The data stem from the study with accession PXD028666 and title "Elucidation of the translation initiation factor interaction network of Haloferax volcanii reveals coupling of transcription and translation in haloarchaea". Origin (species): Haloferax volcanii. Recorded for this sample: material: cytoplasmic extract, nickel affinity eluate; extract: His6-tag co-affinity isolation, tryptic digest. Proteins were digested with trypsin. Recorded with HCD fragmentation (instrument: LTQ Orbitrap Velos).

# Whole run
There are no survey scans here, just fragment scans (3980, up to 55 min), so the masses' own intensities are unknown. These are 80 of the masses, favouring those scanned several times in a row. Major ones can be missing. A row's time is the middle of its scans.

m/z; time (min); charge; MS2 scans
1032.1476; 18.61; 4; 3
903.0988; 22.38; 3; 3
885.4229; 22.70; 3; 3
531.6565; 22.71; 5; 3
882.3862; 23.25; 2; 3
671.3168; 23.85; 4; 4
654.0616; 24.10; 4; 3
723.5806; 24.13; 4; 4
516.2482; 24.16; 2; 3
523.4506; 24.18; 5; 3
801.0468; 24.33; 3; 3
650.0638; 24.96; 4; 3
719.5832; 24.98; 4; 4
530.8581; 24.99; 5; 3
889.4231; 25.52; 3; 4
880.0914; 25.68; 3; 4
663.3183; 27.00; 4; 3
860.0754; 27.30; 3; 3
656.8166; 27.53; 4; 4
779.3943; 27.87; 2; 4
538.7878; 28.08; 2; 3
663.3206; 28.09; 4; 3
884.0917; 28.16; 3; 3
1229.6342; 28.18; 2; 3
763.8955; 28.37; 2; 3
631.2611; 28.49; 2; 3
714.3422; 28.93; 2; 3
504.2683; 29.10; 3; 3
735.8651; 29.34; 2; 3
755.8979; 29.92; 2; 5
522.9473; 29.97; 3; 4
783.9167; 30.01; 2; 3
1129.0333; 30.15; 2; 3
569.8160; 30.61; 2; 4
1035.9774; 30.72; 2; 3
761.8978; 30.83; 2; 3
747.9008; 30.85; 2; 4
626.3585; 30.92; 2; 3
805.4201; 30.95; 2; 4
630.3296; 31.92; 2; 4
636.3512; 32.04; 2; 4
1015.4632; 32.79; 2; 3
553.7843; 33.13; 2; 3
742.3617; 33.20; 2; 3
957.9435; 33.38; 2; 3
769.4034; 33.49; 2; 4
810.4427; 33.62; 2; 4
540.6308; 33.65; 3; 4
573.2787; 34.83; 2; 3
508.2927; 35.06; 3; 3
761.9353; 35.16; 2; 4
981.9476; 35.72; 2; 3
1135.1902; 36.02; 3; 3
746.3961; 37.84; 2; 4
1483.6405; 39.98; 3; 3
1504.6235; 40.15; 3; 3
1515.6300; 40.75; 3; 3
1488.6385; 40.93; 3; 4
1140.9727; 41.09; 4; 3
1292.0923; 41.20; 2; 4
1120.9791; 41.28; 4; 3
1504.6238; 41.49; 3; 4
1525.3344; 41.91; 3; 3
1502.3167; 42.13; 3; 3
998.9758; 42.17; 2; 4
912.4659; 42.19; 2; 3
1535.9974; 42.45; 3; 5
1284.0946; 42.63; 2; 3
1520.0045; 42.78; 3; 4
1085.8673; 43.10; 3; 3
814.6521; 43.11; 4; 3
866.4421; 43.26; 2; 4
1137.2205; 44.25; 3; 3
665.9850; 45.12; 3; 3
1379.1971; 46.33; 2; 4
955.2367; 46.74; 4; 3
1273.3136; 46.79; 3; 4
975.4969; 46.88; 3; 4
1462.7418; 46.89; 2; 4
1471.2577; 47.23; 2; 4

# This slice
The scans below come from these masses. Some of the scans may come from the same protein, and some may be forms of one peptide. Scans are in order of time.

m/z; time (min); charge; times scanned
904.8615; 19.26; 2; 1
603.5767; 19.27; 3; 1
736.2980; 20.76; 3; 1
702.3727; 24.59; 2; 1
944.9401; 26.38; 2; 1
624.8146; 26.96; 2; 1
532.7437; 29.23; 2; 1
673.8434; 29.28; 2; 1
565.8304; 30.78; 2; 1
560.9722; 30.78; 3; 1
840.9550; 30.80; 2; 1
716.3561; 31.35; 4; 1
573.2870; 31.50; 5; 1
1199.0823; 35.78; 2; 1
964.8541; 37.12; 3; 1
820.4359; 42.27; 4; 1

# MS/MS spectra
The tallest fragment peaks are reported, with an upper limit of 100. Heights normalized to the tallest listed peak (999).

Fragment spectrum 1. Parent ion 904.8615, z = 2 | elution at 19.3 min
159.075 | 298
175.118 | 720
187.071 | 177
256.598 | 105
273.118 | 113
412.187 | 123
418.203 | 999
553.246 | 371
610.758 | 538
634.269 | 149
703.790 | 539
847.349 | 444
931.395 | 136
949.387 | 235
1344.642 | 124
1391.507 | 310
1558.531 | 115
Match: DATDADDRGEETDGADR
Chance of being right: 99%
Annotation: 159.075 = a2, 175.118 = y1, 187.071 = b2, 273.118 = y2-NH3, 418.203 = y4, 553.246 = y10 2+, 610.758 = y11 2+, 703.790 = y13 2+, 847.349 = y16 2+, 949.387 = y9, 1391.507 = b13

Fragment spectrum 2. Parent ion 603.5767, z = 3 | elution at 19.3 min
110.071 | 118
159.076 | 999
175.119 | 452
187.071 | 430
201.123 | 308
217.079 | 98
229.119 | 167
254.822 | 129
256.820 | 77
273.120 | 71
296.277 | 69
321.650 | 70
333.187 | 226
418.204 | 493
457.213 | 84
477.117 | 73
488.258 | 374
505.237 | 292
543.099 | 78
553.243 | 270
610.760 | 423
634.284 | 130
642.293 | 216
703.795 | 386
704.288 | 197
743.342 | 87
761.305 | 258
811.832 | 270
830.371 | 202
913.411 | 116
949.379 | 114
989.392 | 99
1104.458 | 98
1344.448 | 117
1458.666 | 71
The same neutral mass as scan 1, in a different charge state and at about the same time. The peaks in common include scan 1's b2, y1, y4, y9, y10 2+, y11 2+ and y13 2+.
Match: DATDADDRGEETDGADR
Chance of being right: 99%
Annotation: 159.076 = a2, 175.119 = y1, 187.071 = b2, 273.120 = y2-NH3, 418.204 = y4, 553.243 = y10 2+, 610.760 = y11 2+, 634.284 = y6, 703.795 = y13 2+, 761.305 = y14 2+, 811.832 = y15 2+, 949.379 = y9

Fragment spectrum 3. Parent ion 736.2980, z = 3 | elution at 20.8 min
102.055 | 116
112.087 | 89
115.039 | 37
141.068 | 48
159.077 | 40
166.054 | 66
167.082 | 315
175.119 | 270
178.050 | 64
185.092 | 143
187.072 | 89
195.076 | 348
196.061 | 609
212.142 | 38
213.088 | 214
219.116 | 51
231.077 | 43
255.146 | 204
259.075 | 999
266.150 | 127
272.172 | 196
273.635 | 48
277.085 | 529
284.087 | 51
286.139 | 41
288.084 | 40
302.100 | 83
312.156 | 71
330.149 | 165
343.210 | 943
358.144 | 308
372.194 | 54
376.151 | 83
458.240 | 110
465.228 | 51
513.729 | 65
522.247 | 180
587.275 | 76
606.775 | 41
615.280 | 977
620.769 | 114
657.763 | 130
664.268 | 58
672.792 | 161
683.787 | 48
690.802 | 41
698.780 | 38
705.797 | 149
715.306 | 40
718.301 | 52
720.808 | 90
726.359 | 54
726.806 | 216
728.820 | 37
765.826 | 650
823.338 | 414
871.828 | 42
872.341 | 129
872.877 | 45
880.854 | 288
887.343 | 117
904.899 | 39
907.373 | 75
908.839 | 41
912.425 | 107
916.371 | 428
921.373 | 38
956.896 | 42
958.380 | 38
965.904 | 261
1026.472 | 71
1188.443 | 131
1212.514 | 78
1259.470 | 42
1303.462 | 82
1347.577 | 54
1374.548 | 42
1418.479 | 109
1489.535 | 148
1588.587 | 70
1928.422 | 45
Match: EM(+15.99)VADDGEDGENGEREDAPR
Chance of being right: 99%
Annotation: 102.055 = a1, 112.087 = immonium R-NH3, 159.077 = internal-AD-CO, 175.119 = y1, 187.072 = internal-AD, 213.088 = b2-CH4SO, 255.146 = y2-NH3, 259.075 = b2-H2O, 272.172 = y2, 277.085 = b2, 286.139 = internal-VAD, 288.084 = internal-DDG, 302.100 = internal-ADD, 312.156 = b3-CH4SO, 343.210 = y3, 358.144 = b3-H2O, 372.194 = y6 2+, 376.151 = b3, 458.240 = y4, 465.228 = y8 2+, 513.729 = y9-NH3 2+, 522.247 = y9 2+, 587.275 = y5, 615.280 = y11 2+, 672.792 = y12 2+, 726.359 = y6-NH3, 765.826 = y14 2+, 823.338 = y15 2+, 872.341 = y16-NH3 2+, 880.854 = y16 2+, 907.373 = y17-H2O 2+, 912.425 = y8-NH3, 916.371 = y17 2+, 956.896 = y18-H2O 2+, 965.904 = y18 2+

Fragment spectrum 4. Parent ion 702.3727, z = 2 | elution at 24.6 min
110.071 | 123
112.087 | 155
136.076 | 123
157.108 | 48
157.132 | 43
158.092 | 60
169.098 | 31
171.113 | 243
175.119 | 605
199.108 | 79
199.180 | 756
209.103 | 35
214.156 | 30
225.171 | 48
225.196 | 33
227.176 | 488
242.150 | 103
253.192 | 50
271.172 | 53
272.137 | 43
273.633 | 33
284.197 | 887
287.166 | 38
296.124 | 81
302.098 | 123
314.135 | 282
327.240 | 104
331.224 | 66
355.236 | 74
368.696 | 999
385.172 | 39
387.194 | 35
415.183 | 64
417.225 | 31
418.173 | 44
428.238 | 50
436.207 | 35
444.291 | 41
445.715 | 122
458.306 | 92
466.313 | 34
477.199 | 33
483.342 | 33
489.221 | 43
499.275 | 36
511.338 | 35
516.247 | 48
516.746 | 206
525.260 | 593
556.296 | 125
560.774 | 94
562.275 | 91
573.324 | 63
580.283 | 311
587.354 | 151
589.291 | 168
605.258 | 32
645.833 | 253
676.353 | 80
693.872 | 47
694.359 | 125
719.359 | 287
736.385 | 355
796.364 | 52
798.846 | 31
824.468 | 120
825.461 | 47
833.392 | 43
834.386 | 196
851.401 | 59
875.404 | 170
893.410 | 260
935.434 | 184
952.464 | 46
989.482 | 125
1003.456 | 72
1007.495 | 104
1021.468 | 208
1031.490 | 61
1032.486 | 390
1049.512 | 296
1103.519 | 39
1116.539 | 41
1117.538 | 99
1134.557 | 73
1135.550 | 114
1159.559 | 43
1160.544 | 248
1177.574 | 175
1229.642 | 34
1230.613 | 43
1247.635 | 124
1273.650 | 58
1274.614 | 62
Match: ILGAPTDYGANRR
Chance of being right: 99%
Annotation: 112.087 = immonium R-NH3, 136.076 = immonium Y, 157.108 = y1-H2O, 158.092 = y1-NH3, 169.098 = internal-AP, 171.113 = internal-LG, 175.119 = y1, 199.108 = internal-PT, 199.180 = a2, 227.176 = b2, 242.150 = internal-LGA, 284.197 = b3, 296.124 = internal-PTD-H2O, 314.135 = internal-PTD, 327.240 = a4, 331.224 = y2, 355.236 = b4, 368.696 = y6 2+, 385.172 = internal-APTD, 428.238 = y3-NH3, 477.199 = internal-PTDY, 499.275 = y4-NH3, 516.746 = y9-NH3 2+, 525.260 = y9 2+, 556.296 = y5-NH3, 560.774 = y10 2+, 573.324 = y5, 580.283 = y11-H2O 2+, 589.291 = y11 2+, 605.258 = internal-PTDYGA, 645.833 = y12 2+, 719.359 = y6-NH3, 736.385 = y6, 833.392 = y7-H2O, 834.386 = y7-NH3, 935.434 = y8-NH3, 952.464 = y8, 1031.490 = y9-H2O, 1032.486 = y9-NH3, 1049.512 = y9, 1103.519 = y10-NH3, 1159.559 = y11-H2O, 1160.544 = y11-NH3, 1177.574 = y11, 1229.642 = b12

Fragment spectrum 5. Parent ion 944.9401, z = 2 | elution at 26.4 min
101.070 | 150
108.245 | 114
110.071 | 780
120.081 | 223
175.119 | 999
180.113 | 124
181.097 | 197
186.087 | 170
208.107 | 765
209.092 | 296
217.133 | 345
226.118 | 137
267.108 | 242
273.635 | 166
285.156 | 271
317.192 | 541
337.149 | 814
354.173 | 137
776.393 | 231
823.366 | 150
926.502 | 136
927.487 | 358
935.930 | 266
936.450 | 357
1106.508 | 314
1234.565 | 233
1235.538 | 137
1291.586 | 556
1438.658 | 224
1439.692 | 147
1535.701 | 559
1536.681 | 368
Match: QPQPFGGAGGSESLSGDAAR
Chance of being right: 90%
Annotation: 101.070 = a1, 120.081 = immonium F, 175.119 = y1, 186.087 = internal-GGA, 208.107 = b2-H2O, 209.092 = b2-NH3, 226.118 = b2, 317.192 = y3, 337.149 = b3-NH3, 354.173 = b3, 776.393 = y8, 823.366 = b9-NH3, 935.930 = parent-H2O 2+, 1106.508 = y12, 1234.565 = y14, 1291.586 = y15, 1438.658 = y16, 1535.701 = y17

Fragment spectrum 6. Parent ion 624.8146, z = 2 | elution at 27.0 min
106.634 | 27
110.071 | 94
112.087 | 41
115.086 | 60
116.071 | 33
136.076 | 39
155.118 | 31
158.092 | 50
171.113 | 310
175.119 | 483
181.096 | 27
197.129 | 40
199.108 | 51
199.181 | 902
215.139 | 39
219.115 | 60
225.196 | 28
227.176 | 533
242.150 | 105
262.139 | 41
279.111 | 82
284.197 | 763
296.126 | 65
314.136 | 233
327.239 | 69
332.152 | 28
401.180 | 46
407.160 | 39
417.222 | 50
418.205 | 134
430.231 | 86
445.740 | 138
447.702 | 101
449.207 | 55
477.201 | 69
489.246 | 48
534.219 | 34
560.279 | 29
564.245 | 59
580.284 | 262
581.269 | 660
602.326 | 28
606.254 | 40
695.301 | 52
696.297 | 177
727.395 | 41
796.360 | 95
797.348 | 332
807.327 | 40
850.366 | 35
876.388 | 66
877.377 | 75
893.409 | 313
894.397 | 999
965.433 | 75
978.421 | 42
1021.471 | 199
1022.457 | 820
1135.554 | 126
Compared with scan 4, the neutral mass is about 155.12 Da lighter. Shared peaks include scan 4's b2, b3 and y1. Shifted by that mass, divided by the ion's charge: that scan's y5 to 418.205 (y4 here), y6 to 581.269 (y5 here), y8 to 797.348 (y7 here), y9 to 894.397 (y8 here), y9 2+ to 447.702 (y8 2+ here).
Match: ILGAPTDYGAN(+0.98)R
Chance of being right: 98%
Annotation: 112.087 = immonium R-NH3, 136.076 = immonium Y, 158.092 = y1-NH3, 171.113 = internal-LG, 175.119 = y1, 181.096 = internal-PT-H2O, 199.108 = internal-PT, 199.181 = a2, 227.176 = b2, 242.150 = internal-LGA, 284.197 = b3, 296.126 = internal-PTD-H2O, 314.136 = internal-PTD, 401.180 = y4-NH3, 407.160 = internal-DYGA, 418.205 = y4, 447.702 = y8 2+, 477.201 = internal-PTDY, 534.219 = internal-PTDYG, 564.245 = y5-NH3, 581.269 = y5, 696.297 = y6, 797.348 = y7, 876.388 = y8-H2O, 877.377 = y8-NH3, 894.397 = y8, 965.433 = y9, 1022.457 = y10

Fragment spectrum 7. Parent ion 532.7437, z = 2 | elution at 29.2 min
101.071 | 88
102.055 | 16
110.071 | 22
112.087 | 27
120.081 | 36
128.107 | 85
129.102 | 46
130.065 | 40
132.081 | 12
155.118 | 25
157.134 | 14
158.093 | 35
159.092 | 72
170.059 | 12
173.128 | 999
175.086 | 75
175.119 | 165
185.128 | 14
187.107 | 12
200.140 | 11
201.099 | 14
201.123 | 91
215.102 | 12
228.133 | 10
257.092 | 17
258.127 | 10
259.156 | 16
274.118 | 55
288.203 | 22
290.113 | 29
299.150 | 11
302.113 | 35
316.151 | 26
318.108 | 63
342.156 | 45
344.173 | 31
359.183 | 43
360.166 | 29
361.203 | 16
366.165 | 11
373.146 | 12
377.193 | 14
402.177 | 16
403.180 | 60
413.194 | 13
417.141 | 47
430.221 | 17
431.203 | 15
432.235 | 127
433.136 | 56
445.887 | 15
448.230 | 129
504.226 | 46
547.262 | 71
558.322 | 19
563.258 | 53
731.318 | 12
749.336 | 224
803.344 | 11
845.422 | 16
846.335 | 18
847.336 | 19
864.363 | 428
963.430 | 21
Match: TVDTEQESR
Chance of being right: 40%
Annotation: 101.071 = immonium Q, 102.055 = immonium E, 112.087 = immonium R-NH3, 158.093 = y1-NH3, 173.128 = a2, 175.119 = y1, 187.107 = internal-VD-CO, 201.123 = b2, 215.102 = internal-VD, 316.151 = b3, 366.165 = y6-H2O 2+, 731.318 = y6-H2O, 749.336 = y6, 803.344 = b7, 847.336 = y7-NH3, 864.363 = y7, 963.430 = y8

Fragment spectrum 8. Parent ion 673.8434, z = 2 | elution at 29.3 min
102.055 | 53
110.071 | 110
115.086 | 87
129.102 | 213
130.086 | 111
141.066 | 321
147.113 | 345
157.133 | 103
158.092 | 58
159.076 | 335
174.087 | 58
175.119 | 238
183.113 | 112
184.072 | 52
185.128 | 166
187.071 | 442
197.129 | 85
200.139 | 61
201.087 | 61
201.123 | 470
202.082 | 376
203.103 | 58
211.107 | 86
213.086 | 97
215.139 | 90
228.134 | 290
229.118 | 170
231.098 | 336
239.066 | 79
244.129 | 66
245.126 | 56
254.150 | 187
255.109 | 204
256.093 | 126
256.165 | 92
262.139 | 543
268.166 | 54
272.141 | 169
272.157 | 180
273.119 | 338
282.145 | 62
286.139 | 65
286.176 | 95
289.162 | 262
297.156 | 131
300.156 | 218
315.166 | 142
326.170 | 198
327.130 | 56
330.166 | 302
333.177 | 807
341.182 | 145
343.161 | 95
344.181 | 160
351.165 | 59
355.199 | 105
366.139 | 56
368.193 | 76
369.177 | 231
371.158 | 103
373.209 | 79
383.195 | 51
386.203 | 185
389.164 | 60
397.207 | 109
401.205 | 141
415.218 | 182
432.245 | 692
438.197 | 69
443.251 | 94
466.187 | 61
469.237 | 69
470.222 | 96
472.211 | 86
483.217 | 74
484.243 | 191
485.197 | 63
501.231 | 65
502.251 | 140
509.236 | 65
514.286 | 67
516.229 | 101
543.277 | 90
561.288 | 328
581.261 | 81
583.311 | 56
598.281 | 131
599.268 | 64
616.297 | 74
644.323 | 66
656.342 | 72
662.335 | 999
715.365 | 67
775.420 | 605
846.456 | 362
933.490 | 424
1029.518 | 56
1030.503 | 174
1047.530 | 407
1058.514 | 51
Match: ADINSAITEVADK
Chance of being right: 99%
Annotation: 102.055 = immonium E, 129.102 = y1-H2O, 130.086 = y1-NH3, 147.113 = y1, 157.133 = internal-AI-CO, 159.076 = a2, 174.087 = internal-NS-CO, 184.072 = internal-NS-H2O, 185.128 = internal-AI, 187.071 = b2, 197.129 = internal-IT-H2O, 200.139 = internal-IN-CO, 201.123 = internal-DI-CO, 202.082 = internal-NS, 203.103 = internal-TE-CO, 213.086 = internal-TE-H2O, 215.139 = internal-IT, 228.134 = internal-IN, 229.118 = internal-DI, 231.098 = internal-TE, 244.129 = y2-H2O, 255.109 = internal-NSA-H2O, 262.139 = y2, 268.166 = internal-AIT-H2O, 272.157 = a3, 273.119 = internal-NSA, 282.145 = b3-H2O, 286.139 = internal-VAD, 286.176 = internal-AIT, 300.156 = b3, 315.166 = y3-H2O, 326.170 = internal-ITE-H2O, 330.166 = internal-TEV, 333.177 = y3, 343.161 = internal-DIN, 344.181 = internal-ITE, 373.209 = internal-SAIT, 386.203 = internal-INSA, 401.205 = internal-TEVA, 415.218 = y4-NH3, 432.245 = y4, 443.251 = internal-ITEV, 483.217 = b5-H2O, 501.231 = b5, 543.277 = y5-H2O, 561.288 = y5, 644.323 = y6-H2O, 662.335 = y6, 775.420 = y7, 846.456 = y8, 933.490 = y9, 1029.518 = y10-H2O, 1030.503 = y10-NH3, 1047.530 = y10

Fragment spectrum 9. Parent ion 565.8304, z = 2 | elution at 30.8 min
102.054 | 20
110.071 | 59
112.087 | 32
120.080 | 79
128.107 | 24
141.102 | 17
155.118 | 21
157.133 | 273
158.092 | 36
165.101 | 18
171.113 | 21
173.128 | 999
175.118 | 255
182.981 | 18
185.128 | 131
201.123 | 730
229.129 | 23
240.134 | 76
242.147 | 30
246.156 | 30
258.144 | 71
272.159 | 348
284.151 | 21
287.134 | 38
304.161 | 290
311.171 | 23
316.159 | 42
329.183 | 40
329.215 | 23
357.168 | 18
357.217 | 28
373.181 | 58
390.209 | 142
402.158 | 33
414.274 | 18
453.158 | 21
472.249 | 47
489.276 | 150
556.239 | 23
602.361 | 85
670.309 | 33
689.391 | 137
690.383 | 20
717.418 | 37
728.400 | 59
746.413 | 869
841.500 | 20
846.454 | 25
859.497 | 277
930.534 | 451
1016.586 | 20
Match: SIAIGSLVGSAR
Chance of being right: 99%
Annotation: 112.087 = immonium R-NH3, 157.133 = internal-IA-CO, 158.092 = y1-NH3, 171.113 = internal-IG, 173.128 = a2, 175.118 = y1, 185.128 = internal-IA, 201.123 = b2, 229.129 = y2-NH3, 240.134 = internal-IGS-H2O, 242.147 = internal-AIG, 246.156 = y2, 258.144 = internal-IGS, 272.159 = b3, 316.159 = y3-NH3, 329.183 = internal-AIGS, 373.181 = y4-NH3, 390.209 = y4, 472.249 = y5-NH3, 489.276 = y5, 602.361 = y6, 689.391 = y7, 728.400 = y8-H2O, 746.413 = y8, 859.497 = y9, 930.534 = y10

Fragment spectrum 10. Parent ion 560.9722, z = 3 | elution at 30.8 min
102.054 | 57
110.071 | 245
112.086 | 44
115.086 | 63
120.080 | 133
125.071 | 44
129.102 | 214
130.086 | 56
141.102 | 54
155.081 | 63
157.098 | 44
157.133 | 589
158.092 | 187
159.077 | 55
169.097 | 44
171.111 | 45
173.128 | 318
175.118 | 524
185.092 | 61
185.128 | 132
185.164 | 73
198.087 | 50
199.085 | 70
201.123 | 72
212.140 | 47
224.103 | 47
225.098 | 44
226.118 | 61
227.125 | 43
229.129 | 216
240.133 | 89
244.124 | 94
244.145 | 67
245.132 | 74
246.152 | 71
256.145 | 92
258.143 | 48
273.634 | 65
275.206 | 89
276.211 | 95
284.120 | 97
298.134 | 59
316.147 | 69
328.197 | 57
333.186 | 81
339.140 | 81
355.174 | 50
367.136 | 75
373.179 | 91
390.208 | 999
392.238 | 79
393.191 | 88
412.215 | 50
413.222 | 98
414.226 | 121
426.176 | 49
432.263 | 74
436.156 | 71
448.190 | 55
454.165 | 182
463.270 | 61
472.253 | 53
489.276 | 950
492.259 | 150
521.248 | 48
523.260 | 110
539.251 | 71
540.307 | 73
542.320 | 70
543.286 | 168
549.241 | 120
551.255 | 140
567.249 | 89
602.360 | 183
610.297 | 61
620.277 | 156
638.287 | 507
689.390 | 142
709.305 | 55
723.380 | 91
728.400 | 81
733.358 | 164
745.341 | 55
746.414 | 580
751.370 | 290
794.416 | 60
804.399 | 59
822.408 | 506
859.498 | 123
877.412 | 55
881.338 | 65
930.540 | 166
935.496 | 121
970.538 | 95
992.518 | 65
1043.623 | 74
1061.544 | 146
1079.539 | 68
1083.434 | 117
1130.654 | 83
Compared with scan 9, the neutral mass is about 550.25 Da heavier. The peaks in common include that scan's y2, y4, y5, y6, y7, y8, y9 and y10. Moved by the same mass: that scan's b2 to 751.370 (b8 here), b3 to 822.408 (b9 here).
Match: ALGGDHSIAIGSLVGSAR
Chance of being right: 99%
Annotation: 110.071 = immonium H, 112.086 = immonium R-NH3, 129.102 = internal-VG-CO, 157.098 = internal-VG, 157.133 = a2, 158.092 = y1-NH3, 159.077 = internal-SA, 171.111 = internal-LG, 173.128 = internal-SI-CO, 175.118 = y1, 185.128 = b2, 201.123 = internal-SI, 225.098 = internal-HS, 229.129 = y2-NH3, 240.133 = internal-IGS-H2O, 246.152 = y2, 258.143 = internal-IGS, 333.186 = y3, 367.136 = internal-GGDH, 373.179 = y4-NH3, 390.208 = y4, 472.253 = y5-NH3, 489.276 = y5, 523.260 = a6, 551.255 = b6, 602.360 = y6, 610.297 = a7, 620.277 = b7-H2O, 638.287 = b7, 689.390 = y7, 723.380 = a8, 728.400 = y8-H2O, 733.358 = b8-H2O, 746.414 = y8, 751.370 = b8, 794.416 = a9, 804.399 = b9-H2O, 822.408 = b9, 859.498 = y9, 930.540 = y10, 935.496 = b10, 992.518 = b11, 1043.623 = y11, 1061.544 = b12-H2O, 1079.539 = b12, 1130.654 = y12

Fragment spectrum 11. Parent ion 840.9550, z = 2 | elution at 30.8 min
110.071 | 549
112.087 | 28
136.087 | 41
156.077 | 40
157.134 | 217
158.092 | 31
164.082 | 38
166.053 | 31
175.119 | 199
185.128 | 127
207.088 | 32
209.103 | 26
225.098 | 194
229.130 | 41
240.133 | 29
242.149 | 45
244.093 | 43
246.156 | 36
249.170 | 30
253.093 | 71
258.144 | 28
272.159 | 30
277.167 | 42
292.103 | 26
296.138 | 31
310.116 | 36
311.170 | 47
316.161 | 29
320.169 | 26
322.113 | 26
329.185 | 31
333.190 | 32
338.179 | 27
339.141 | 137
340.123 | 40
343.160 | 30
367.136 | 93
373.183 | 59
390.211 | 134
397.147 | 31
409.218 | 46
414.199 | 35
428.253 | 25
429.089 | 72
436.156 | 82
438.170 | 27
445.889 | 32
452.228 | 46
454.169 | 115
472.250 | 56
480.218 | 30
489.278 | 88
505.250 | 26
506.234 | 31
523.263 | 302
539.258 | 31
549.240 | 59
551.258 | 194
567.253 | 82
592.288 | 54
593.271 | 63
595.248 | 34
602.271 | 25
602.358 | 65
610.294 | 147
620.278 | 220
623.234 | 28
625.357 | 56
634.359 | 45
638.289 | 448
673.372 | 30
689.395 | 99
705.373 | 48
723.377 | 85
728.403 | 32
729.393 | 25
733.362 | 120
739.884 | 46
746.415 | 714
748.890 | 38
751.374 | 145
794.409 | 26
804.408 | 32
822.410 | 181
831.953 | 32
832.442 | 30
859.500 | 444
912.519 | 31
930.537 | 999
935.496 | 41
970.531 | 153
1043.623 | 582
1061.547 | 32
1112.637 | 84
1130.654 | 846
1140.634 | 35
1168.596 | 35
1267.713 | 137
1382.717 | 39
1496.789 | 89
The same neutral mass as scan 10, at another charge and at about the same time. The peaks in common include that scan's y5, y6, y7, y8, y9, y10, y11 and y12.
Match: ALGGDHSIAIGSLVGSAR
Chance of being right: 99%
Annotation: 110.071 = immonium H, 112.087 = immonium R-NH3, 157.134 = a2, 158.092 = y1-NH3, 175.119 = y1, 185.128 = b2, 207.088 = internal-HS-H2O, 225.098 = internal-HS, 229.130 = y2-NH3, 240.133 = internal-IGS-H2O, 242.149 = b3, 246.156 = y2, 253.093 = internal-DH, 258.144 = internal-IGS, 272.159 = internal-SIA, 310.116 = internal-GDH, 316.161 = y3-NH3, 322.113 = internal-DHS-H2O, 333.190 = y3, 340.123 = internal-DHS, 343.160 = internal-LGGD, 367.136 = internal-GGDH, 373.183 = y4-NH3, 390.211 = y4, 397.147 = internal-GDHS, 409.218 = internal-HSIA, 414.199 = b5, 472.250 = y5-NH3, 489.278 = y5, 523.263 = a6, 551.258 = b6, 602.358 = y6, 610.294 = a7, 620.278 = b7-H2O, 625.357 = y13-H2O 2+, 634.359 = y13 2+, 638.289 = b7, 689.395 = y7, 723.377 = a8, 728.403 = y8-H2O, 729.393 = y8-NH3, 733.362 = b8-H2O, 739.884 = y16-H2O 2+, 746.415 = y8, 748.890 = y16 2+, 751.374 = b8, 804.408 = b9-H2O, 822.410 = b9, 831.953 = parent-H2O 2+, 832.442 = parent-NH3 2+, 859.500 = y9, 912.519 = y10-H2O, 930.537 = y10, 935.496 = b10, 1043.623 = y11, 1061.547 = b12-H2O, 1112.637 = y12-H2O, 1130.654 = y12, 1267.713 = y13, 1496.789 = y16

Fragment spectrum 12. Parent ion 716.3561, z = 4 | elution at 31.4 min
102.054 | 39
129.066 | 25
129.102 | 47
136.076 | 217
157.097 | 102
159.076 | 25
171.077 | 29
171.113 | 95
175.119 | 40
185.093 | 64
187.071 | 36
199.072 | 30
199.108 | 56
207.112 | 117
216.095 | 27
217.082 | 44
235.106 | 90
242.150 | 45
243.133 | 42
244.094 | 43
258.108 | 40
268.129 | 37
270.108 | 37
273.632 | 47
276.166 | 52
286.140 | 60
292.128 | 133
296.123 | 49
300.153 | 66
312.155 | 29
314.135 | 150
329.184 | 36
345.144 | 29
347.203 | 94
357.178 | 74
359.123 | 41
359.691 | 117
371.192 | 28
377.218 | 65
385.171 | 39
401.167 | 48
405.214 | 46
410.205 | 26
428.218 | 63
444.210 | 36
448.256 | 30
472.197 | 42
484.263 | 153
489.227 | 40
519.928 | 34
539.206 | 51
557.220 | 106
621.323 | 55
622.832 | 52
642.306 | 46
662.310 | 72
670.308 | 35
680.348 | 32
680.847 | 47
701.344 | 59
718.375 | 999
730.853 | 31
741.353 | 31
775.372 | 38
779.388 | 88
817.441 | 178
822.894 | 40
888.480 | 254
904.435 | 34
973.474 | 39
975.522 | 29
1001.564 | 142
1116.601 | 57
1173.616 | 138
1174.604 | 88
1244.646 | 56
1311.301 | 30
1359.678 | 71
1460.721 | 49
Match: YAGLAGELESAGVSPTDAGDLAVPHHATR
Chance of being right: 99%
Annotation: 102.054 = immonium E, 129.066 = internal-AG, 129.102 = internal-GV-CO, 136.076 = immonium Y, 157.097 = internal-GV, 159.076 = internal-SA, 171.113 = internal-GL, 175.119 = y1, 185.093 = internal-SP, 187.071 = internal-GE, 199.072 = internal-ES-H2O, 199.108 = internal-PT, 207.112 = a2, 217.082 = internal-ES, 235.106 = b2, 242.150 = internal-AGL, 243.133 = internal-EL, 244.094 = internal-DAG, 258.108 = internal-AGE, 268.129 = internal-SPT-H2O, 276.166 = y2, 286.140 = internal-SPT, 292.128 = b3, 296.123 = internal-PTD-H2O, 300.153 = internal-GEL, 314.135 = internal-PTD, 347.203 = y3, 357.178 = internal-AGDL, 359.691 = y6 2+, 371.192 = internal-LAGE, 377.218 = a4, 385.171 = internal-PTDA, 401.167 = internal-SPTD, 405.214 = b4, 484.263 = y4, 519.928 = y15 3+, 557.220 = internal-PTDAGD, 621.323 = y5, 622.832 = y12 2+, 662.310 = b7, 680.348 = y13 2+, 680.847 = y13 2+ isotope, 701.344 = y6-NH3, 718.375 = y6, 730.853 = y14 2+, 779.388 = y15 2+, 817.441 = y7, 822.894 = y16 2+, 888.480 = y8, 904.435 = b9, 973.474 = b10-H2O, 1001.564 = y9, 1116.601 = y10, 1173.616 = y11, 1244.646 = y12, 1359.678 = y13, 1460.721 = y14

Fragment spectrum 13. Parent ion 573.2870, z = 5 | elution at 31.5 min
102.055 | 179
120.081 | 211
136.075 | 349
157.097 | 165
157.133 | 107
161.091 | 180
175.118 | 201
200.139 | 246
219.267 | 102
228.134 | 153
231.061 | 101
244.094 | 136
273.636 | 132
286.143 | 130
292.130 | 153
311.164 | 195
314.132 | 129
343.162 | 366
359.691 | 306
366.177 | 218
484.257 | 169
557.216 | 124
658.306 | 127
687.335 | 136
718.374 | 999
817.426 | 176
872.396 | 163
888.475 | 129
Same neutral mass as scan 12, at another charge and at about the same time. The peaks in common include scan 12's b3, y1, y4, y6, y6 2+ and y8.
Match: YAGLAGELESAGVSPTDAGDLAVPHHATR
Chance of being right: 60%
Annotation: 102.055 = immonium E, 136.075 = immonium Y, 157.097 = internal-GV, 175.118 = y1, 228.134 = internal-AGV, 244.094 = internal-DAG, 292.130 = b3, 311.164 = y5 2+, 314.132 = internal-PTD, 359.691 = y6 2+, 484.257 = y4, 557.216 = internal-PTDAGD, 718.374 = y6, 888.475 = y8

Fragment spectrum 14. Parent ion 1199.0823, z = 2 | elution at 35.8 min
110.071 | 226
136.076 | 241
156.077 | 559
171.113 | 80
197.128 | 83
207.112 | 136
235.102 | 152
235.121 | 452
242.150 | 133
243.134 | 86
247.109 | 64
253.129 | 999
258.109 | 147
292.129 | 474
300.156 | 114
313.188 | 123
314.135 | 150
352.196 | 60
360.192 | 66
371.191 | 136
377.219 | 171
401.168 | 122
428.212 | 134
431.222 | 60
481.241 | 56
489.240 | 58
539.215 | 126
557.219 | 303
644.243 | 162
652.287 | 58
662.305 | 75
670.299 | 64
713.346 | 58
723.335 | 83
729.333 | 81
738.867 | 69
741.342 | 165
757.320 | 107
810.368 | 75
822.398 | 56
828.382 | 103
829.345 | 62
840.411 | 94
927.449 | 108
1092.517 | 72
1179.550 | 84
Against scan 12, the neutral mass is about 465.25 Da lighter. Shared peaks include that scan's b2, b3 and b7. Moved by the same mass: that scan's y5 to 156.077 (y1 here), y6 to 253.129 (y2 here), y7 to 352.196 (y3 here).
Match: YAGLAGELESAGVSPTDAGDLAVPH
Chance of being right: 80%
Annotation: 110.071 = immonium H, 136.076 = immonium Y, 156.077 = y1, 171.113 = internal-GL, 197.128 = internal-VP, 207.112 = a2, 235.102 = b2, 242.150 = internal-AGL, 243.134 = internal-EL, 253.129 = y2, 258.109 = internal-AGE, 292.129 = b3, 300.156 = internal-GEL, 314.135 = internal-PTD, 352.196 = y3, 371.191 = internal-LAGE, 557.219 = internal-PTDAGD, 662.305 = b7, 1092.517 = y11, 1179.550 = y12

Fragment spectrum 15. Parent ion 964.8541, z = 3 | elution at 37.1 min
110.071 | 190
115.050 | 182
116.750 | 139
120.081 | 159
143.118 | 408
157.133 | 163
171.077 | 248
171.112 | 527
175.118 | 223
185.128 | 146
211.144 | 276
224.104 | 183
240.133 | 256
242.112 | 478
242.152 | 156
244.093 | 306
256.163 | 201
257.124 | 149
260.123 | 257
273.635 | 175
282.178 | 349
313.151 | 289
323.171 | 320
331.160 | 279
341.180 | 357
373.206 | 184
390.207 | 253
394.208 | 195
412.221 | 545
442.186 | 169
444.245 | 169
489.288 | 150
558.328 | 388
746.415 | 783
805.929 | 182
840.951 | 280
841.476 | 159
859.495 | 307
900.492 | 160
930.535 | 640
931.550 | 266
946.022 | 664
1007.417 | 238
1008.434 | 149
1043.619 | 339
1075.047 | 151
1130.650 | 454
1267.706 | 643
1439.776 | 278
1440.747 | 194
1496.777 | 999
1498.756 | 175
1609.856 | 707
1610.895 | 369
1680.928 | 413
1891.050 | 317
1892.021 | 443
Against scan 11, the neutral mass is about 1211.65 Da heavier. Recurring here: that scan's y4, y8, y9, y10, y11, y12, y13 and y16.
Match: AVSTALAEGTTPLALGGDHSIAIGSLVGSAR
Chance of being right: 90%
Annotation: 110.071 = immonium H, 115.050 = internal-GG, 143.118 = a2, 157.133 = internal-AL-CO, 171.112 = b2, 175.118 = y1, 185.128 = internal-AL, 211.144 = internal-PL, 240.133 = b3-H2O, 242.112 = internal-STA-H2O, 256.163 = internal-ALA, 260.123 = internal-STA, 282.178 = internal-PLA, 341.180 = b4-H2O, 373.206 = internal-STAL, 390.207 = y4, 412.221 = b5-H2O, 746.415 = y8, 840.951 = y18 2+, 859.495 = y9, 930.535 = y10, 946.022 = y20 2+, 1043.619 = y11, 1130.650 = y12, 1267.706 = y13, 1496.777 = y16, 1609.856 = y17, 1891.050 = y20

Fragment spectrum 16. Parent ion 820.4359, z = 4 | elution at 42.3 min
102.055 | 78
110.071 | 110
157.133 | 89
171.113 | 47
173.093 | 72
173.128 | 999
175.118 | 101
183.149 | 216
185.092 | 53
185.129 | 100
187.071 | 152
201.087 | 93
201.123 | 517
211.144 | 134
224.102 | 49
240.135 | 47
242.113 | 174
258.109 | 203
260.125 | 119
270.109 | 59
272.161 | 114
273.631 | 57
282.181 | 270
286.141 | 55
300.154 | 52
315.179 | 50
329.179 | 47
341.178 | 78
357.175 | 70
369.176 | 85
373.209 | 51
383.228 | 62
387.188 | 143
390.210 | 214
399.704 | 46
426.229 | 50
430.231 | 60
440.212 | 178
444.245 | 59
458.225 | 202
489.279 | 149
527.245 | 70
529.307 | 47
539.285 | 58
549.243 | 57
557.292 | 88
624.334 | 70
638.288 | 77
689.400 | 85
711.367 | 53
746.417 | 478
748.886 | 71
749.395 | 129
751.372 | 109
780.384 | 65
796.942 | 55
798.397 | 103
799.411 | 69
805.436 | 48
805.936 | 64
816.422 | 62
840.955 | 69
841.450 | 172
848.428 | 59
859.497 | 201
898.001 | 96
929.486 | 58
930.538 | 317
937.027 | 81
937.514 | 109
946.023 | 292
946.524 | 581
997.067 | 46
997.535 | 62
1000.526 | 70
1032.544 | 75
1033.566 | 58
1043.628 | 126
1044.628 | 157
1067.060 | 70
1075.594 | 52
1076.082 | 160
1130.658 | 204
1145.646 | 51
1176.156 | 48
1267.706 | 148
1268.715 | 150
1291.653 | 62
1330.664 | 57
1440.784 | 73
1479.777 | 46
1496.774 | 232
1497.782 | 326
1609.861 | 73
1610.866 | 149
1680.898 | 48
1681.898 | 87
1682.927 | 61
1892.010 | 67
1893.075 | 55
Against scan 15, this peptide measures about 386.17 Da heavier. Recurring here: scan 15's y10, y11, y12, y13, y16, y17, y18 2+ and y20 2+. Shifted by that mass: scan 15's b2 to 557.292 (b6 here).
Match: SLADAVSTALAEGTTPLALGGDHSIAIGSLVGSAR
Chance of being right: 99%
Annotation: 102.055 = immonium E, 110.071 = immonium H, 157.133 = internal-LA-CO, 171.113 = internal-AV, 173.093 = internal-TA, 173.128 = a2, 175.118 = y1, 183.149 = internal-PL-CO, 185.129 = internal-LA, 187.071 = internal-AD, 201.087 = internal-AE, 201.123 = b2, 211.144 = internal-PL, 242.113 = internal-STA-H2O, 258.109 = internal-ADA, 260.125 = internal-STA, 272.161 = b3, 282.181 = internal-PLA, 286.141 = internal-DAV, 300.154 = internal-LAD, 315.179 = y3-H2O, 329.179 = internal-AIGS, 357.175 = internal-ADAV, 369.176 = b4-H2O, 373.209 = internal-STAL, 383.228 = internal-TPLA, 387.188 = b4, 390.210 = y4, 430.231 = a5, 440.212 = b5-H2O, 458.225 = b5, 489.279 = y5, 539.285 = b6-H2O, 557.292 = b6, 689.400 = y7, 711.367 = y15-H2O 2+, 746.417 = y8, 748.886 = y16 2+, 798.397 = b9-H2O, 805.436 = y17 2+, 805.936 = y17 2+ isotope, 816.422 = b9, 840.955 = y18 2+, 859.497 = y9, 929.486 = b10, 930.538 = y10, 937.027 = y20-H2O 2+, 937.514 = y20-NH3 2+, 946.023 = y20 2+, 946.524 = y20 2+ isotope, 1000.526 = b11, 1043.628 = y11, 1044.628 = y11 isotope, 1067.060 = y23-NH3 2+, 1075.594 = y23 2+, 1130.658 = y12, 1267.706 = y13, 1268.715 = y13 isotope, 1479.777 = y16-NH3, 1496.774 = y16, 1497.782 = y16 isotope, 1609.861 = y17, 1680.898 = y18, 1681.898 = y18 isotope

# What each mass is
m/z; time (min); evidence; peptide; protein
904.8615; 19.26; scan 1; DATDADDRGEETDGADR; Uncharacterized protein (A0A8T5CMQ5)
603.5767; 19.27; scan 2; DATDADDRGEETDGADR; Uncharacterized protein (A0A8T5CMQ5)
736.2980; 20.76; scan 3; EM(+15.99)VADDGEDGENGEREDAPR; Uncharacterized protein (A0A8T5CMQ5)
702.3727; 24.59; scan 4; ILGAPTDYGANRR; rocF
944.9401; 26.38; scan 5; QPQPFGGAGGSESLSGDAAR; Uncharacterized protein (A0A8T5CMQ5)
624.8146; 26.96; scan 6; ILGAPTDYGAN(+0.98)R; rocF
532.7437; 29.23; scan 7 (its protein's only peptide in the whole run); TVDTEQESR (only a guess); Uncharacterized protein (A0A8T5CDL7), if the peptide is right (rests on one peptide)
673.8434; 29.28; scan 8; ADINSAITEVADK; CBS domain-containing protein (A0A558GDP7)
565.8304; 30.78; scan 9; SIAIGSLVGSAR; rocF
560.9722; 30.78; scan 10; ALGGDHSIAIGSLVGSAR; rocF
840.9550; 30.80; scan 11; ALGGDHSIAIGSLVGSAR; rocF
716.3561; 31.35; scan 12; YAGLAGELESAGVSPTDAGDLAVPHHATR; rocF
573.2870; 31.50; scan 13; YAGLAGELESAGVSPTDAGDLAVPHHATR (uncertain); rocF, if the peptide is right
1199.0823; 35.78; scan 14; YAGLAGELESAGVSPTDAGDLAVPH (uncertain); rocF, if the peptide is right
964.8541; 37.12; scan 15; AVSTALAEGTTPLALGGDHSIAIGSLVGSAR; rocF
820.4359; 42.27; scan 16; SLADAVSTALAEGTTPLALGGDHSIAIGSLVGSAR; rocF

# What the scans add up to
- Scans 1, 2, 3 and 5: 3 peptides of Uncharacterized protein (JK351_12400, A0A8T5CMQ5). These scans cover residues 97-116, 127-146 and 153-169 of its 172 residues.
- Scans 4, 6, 9, 10, 11, 12, 15 and 16: 7 peptides of Arginase (rocF, D4GZ04). These scans cover residues 7-19, 30-58 and 79-113 of its 299 residues. Scans 13 and 14 may belong here too.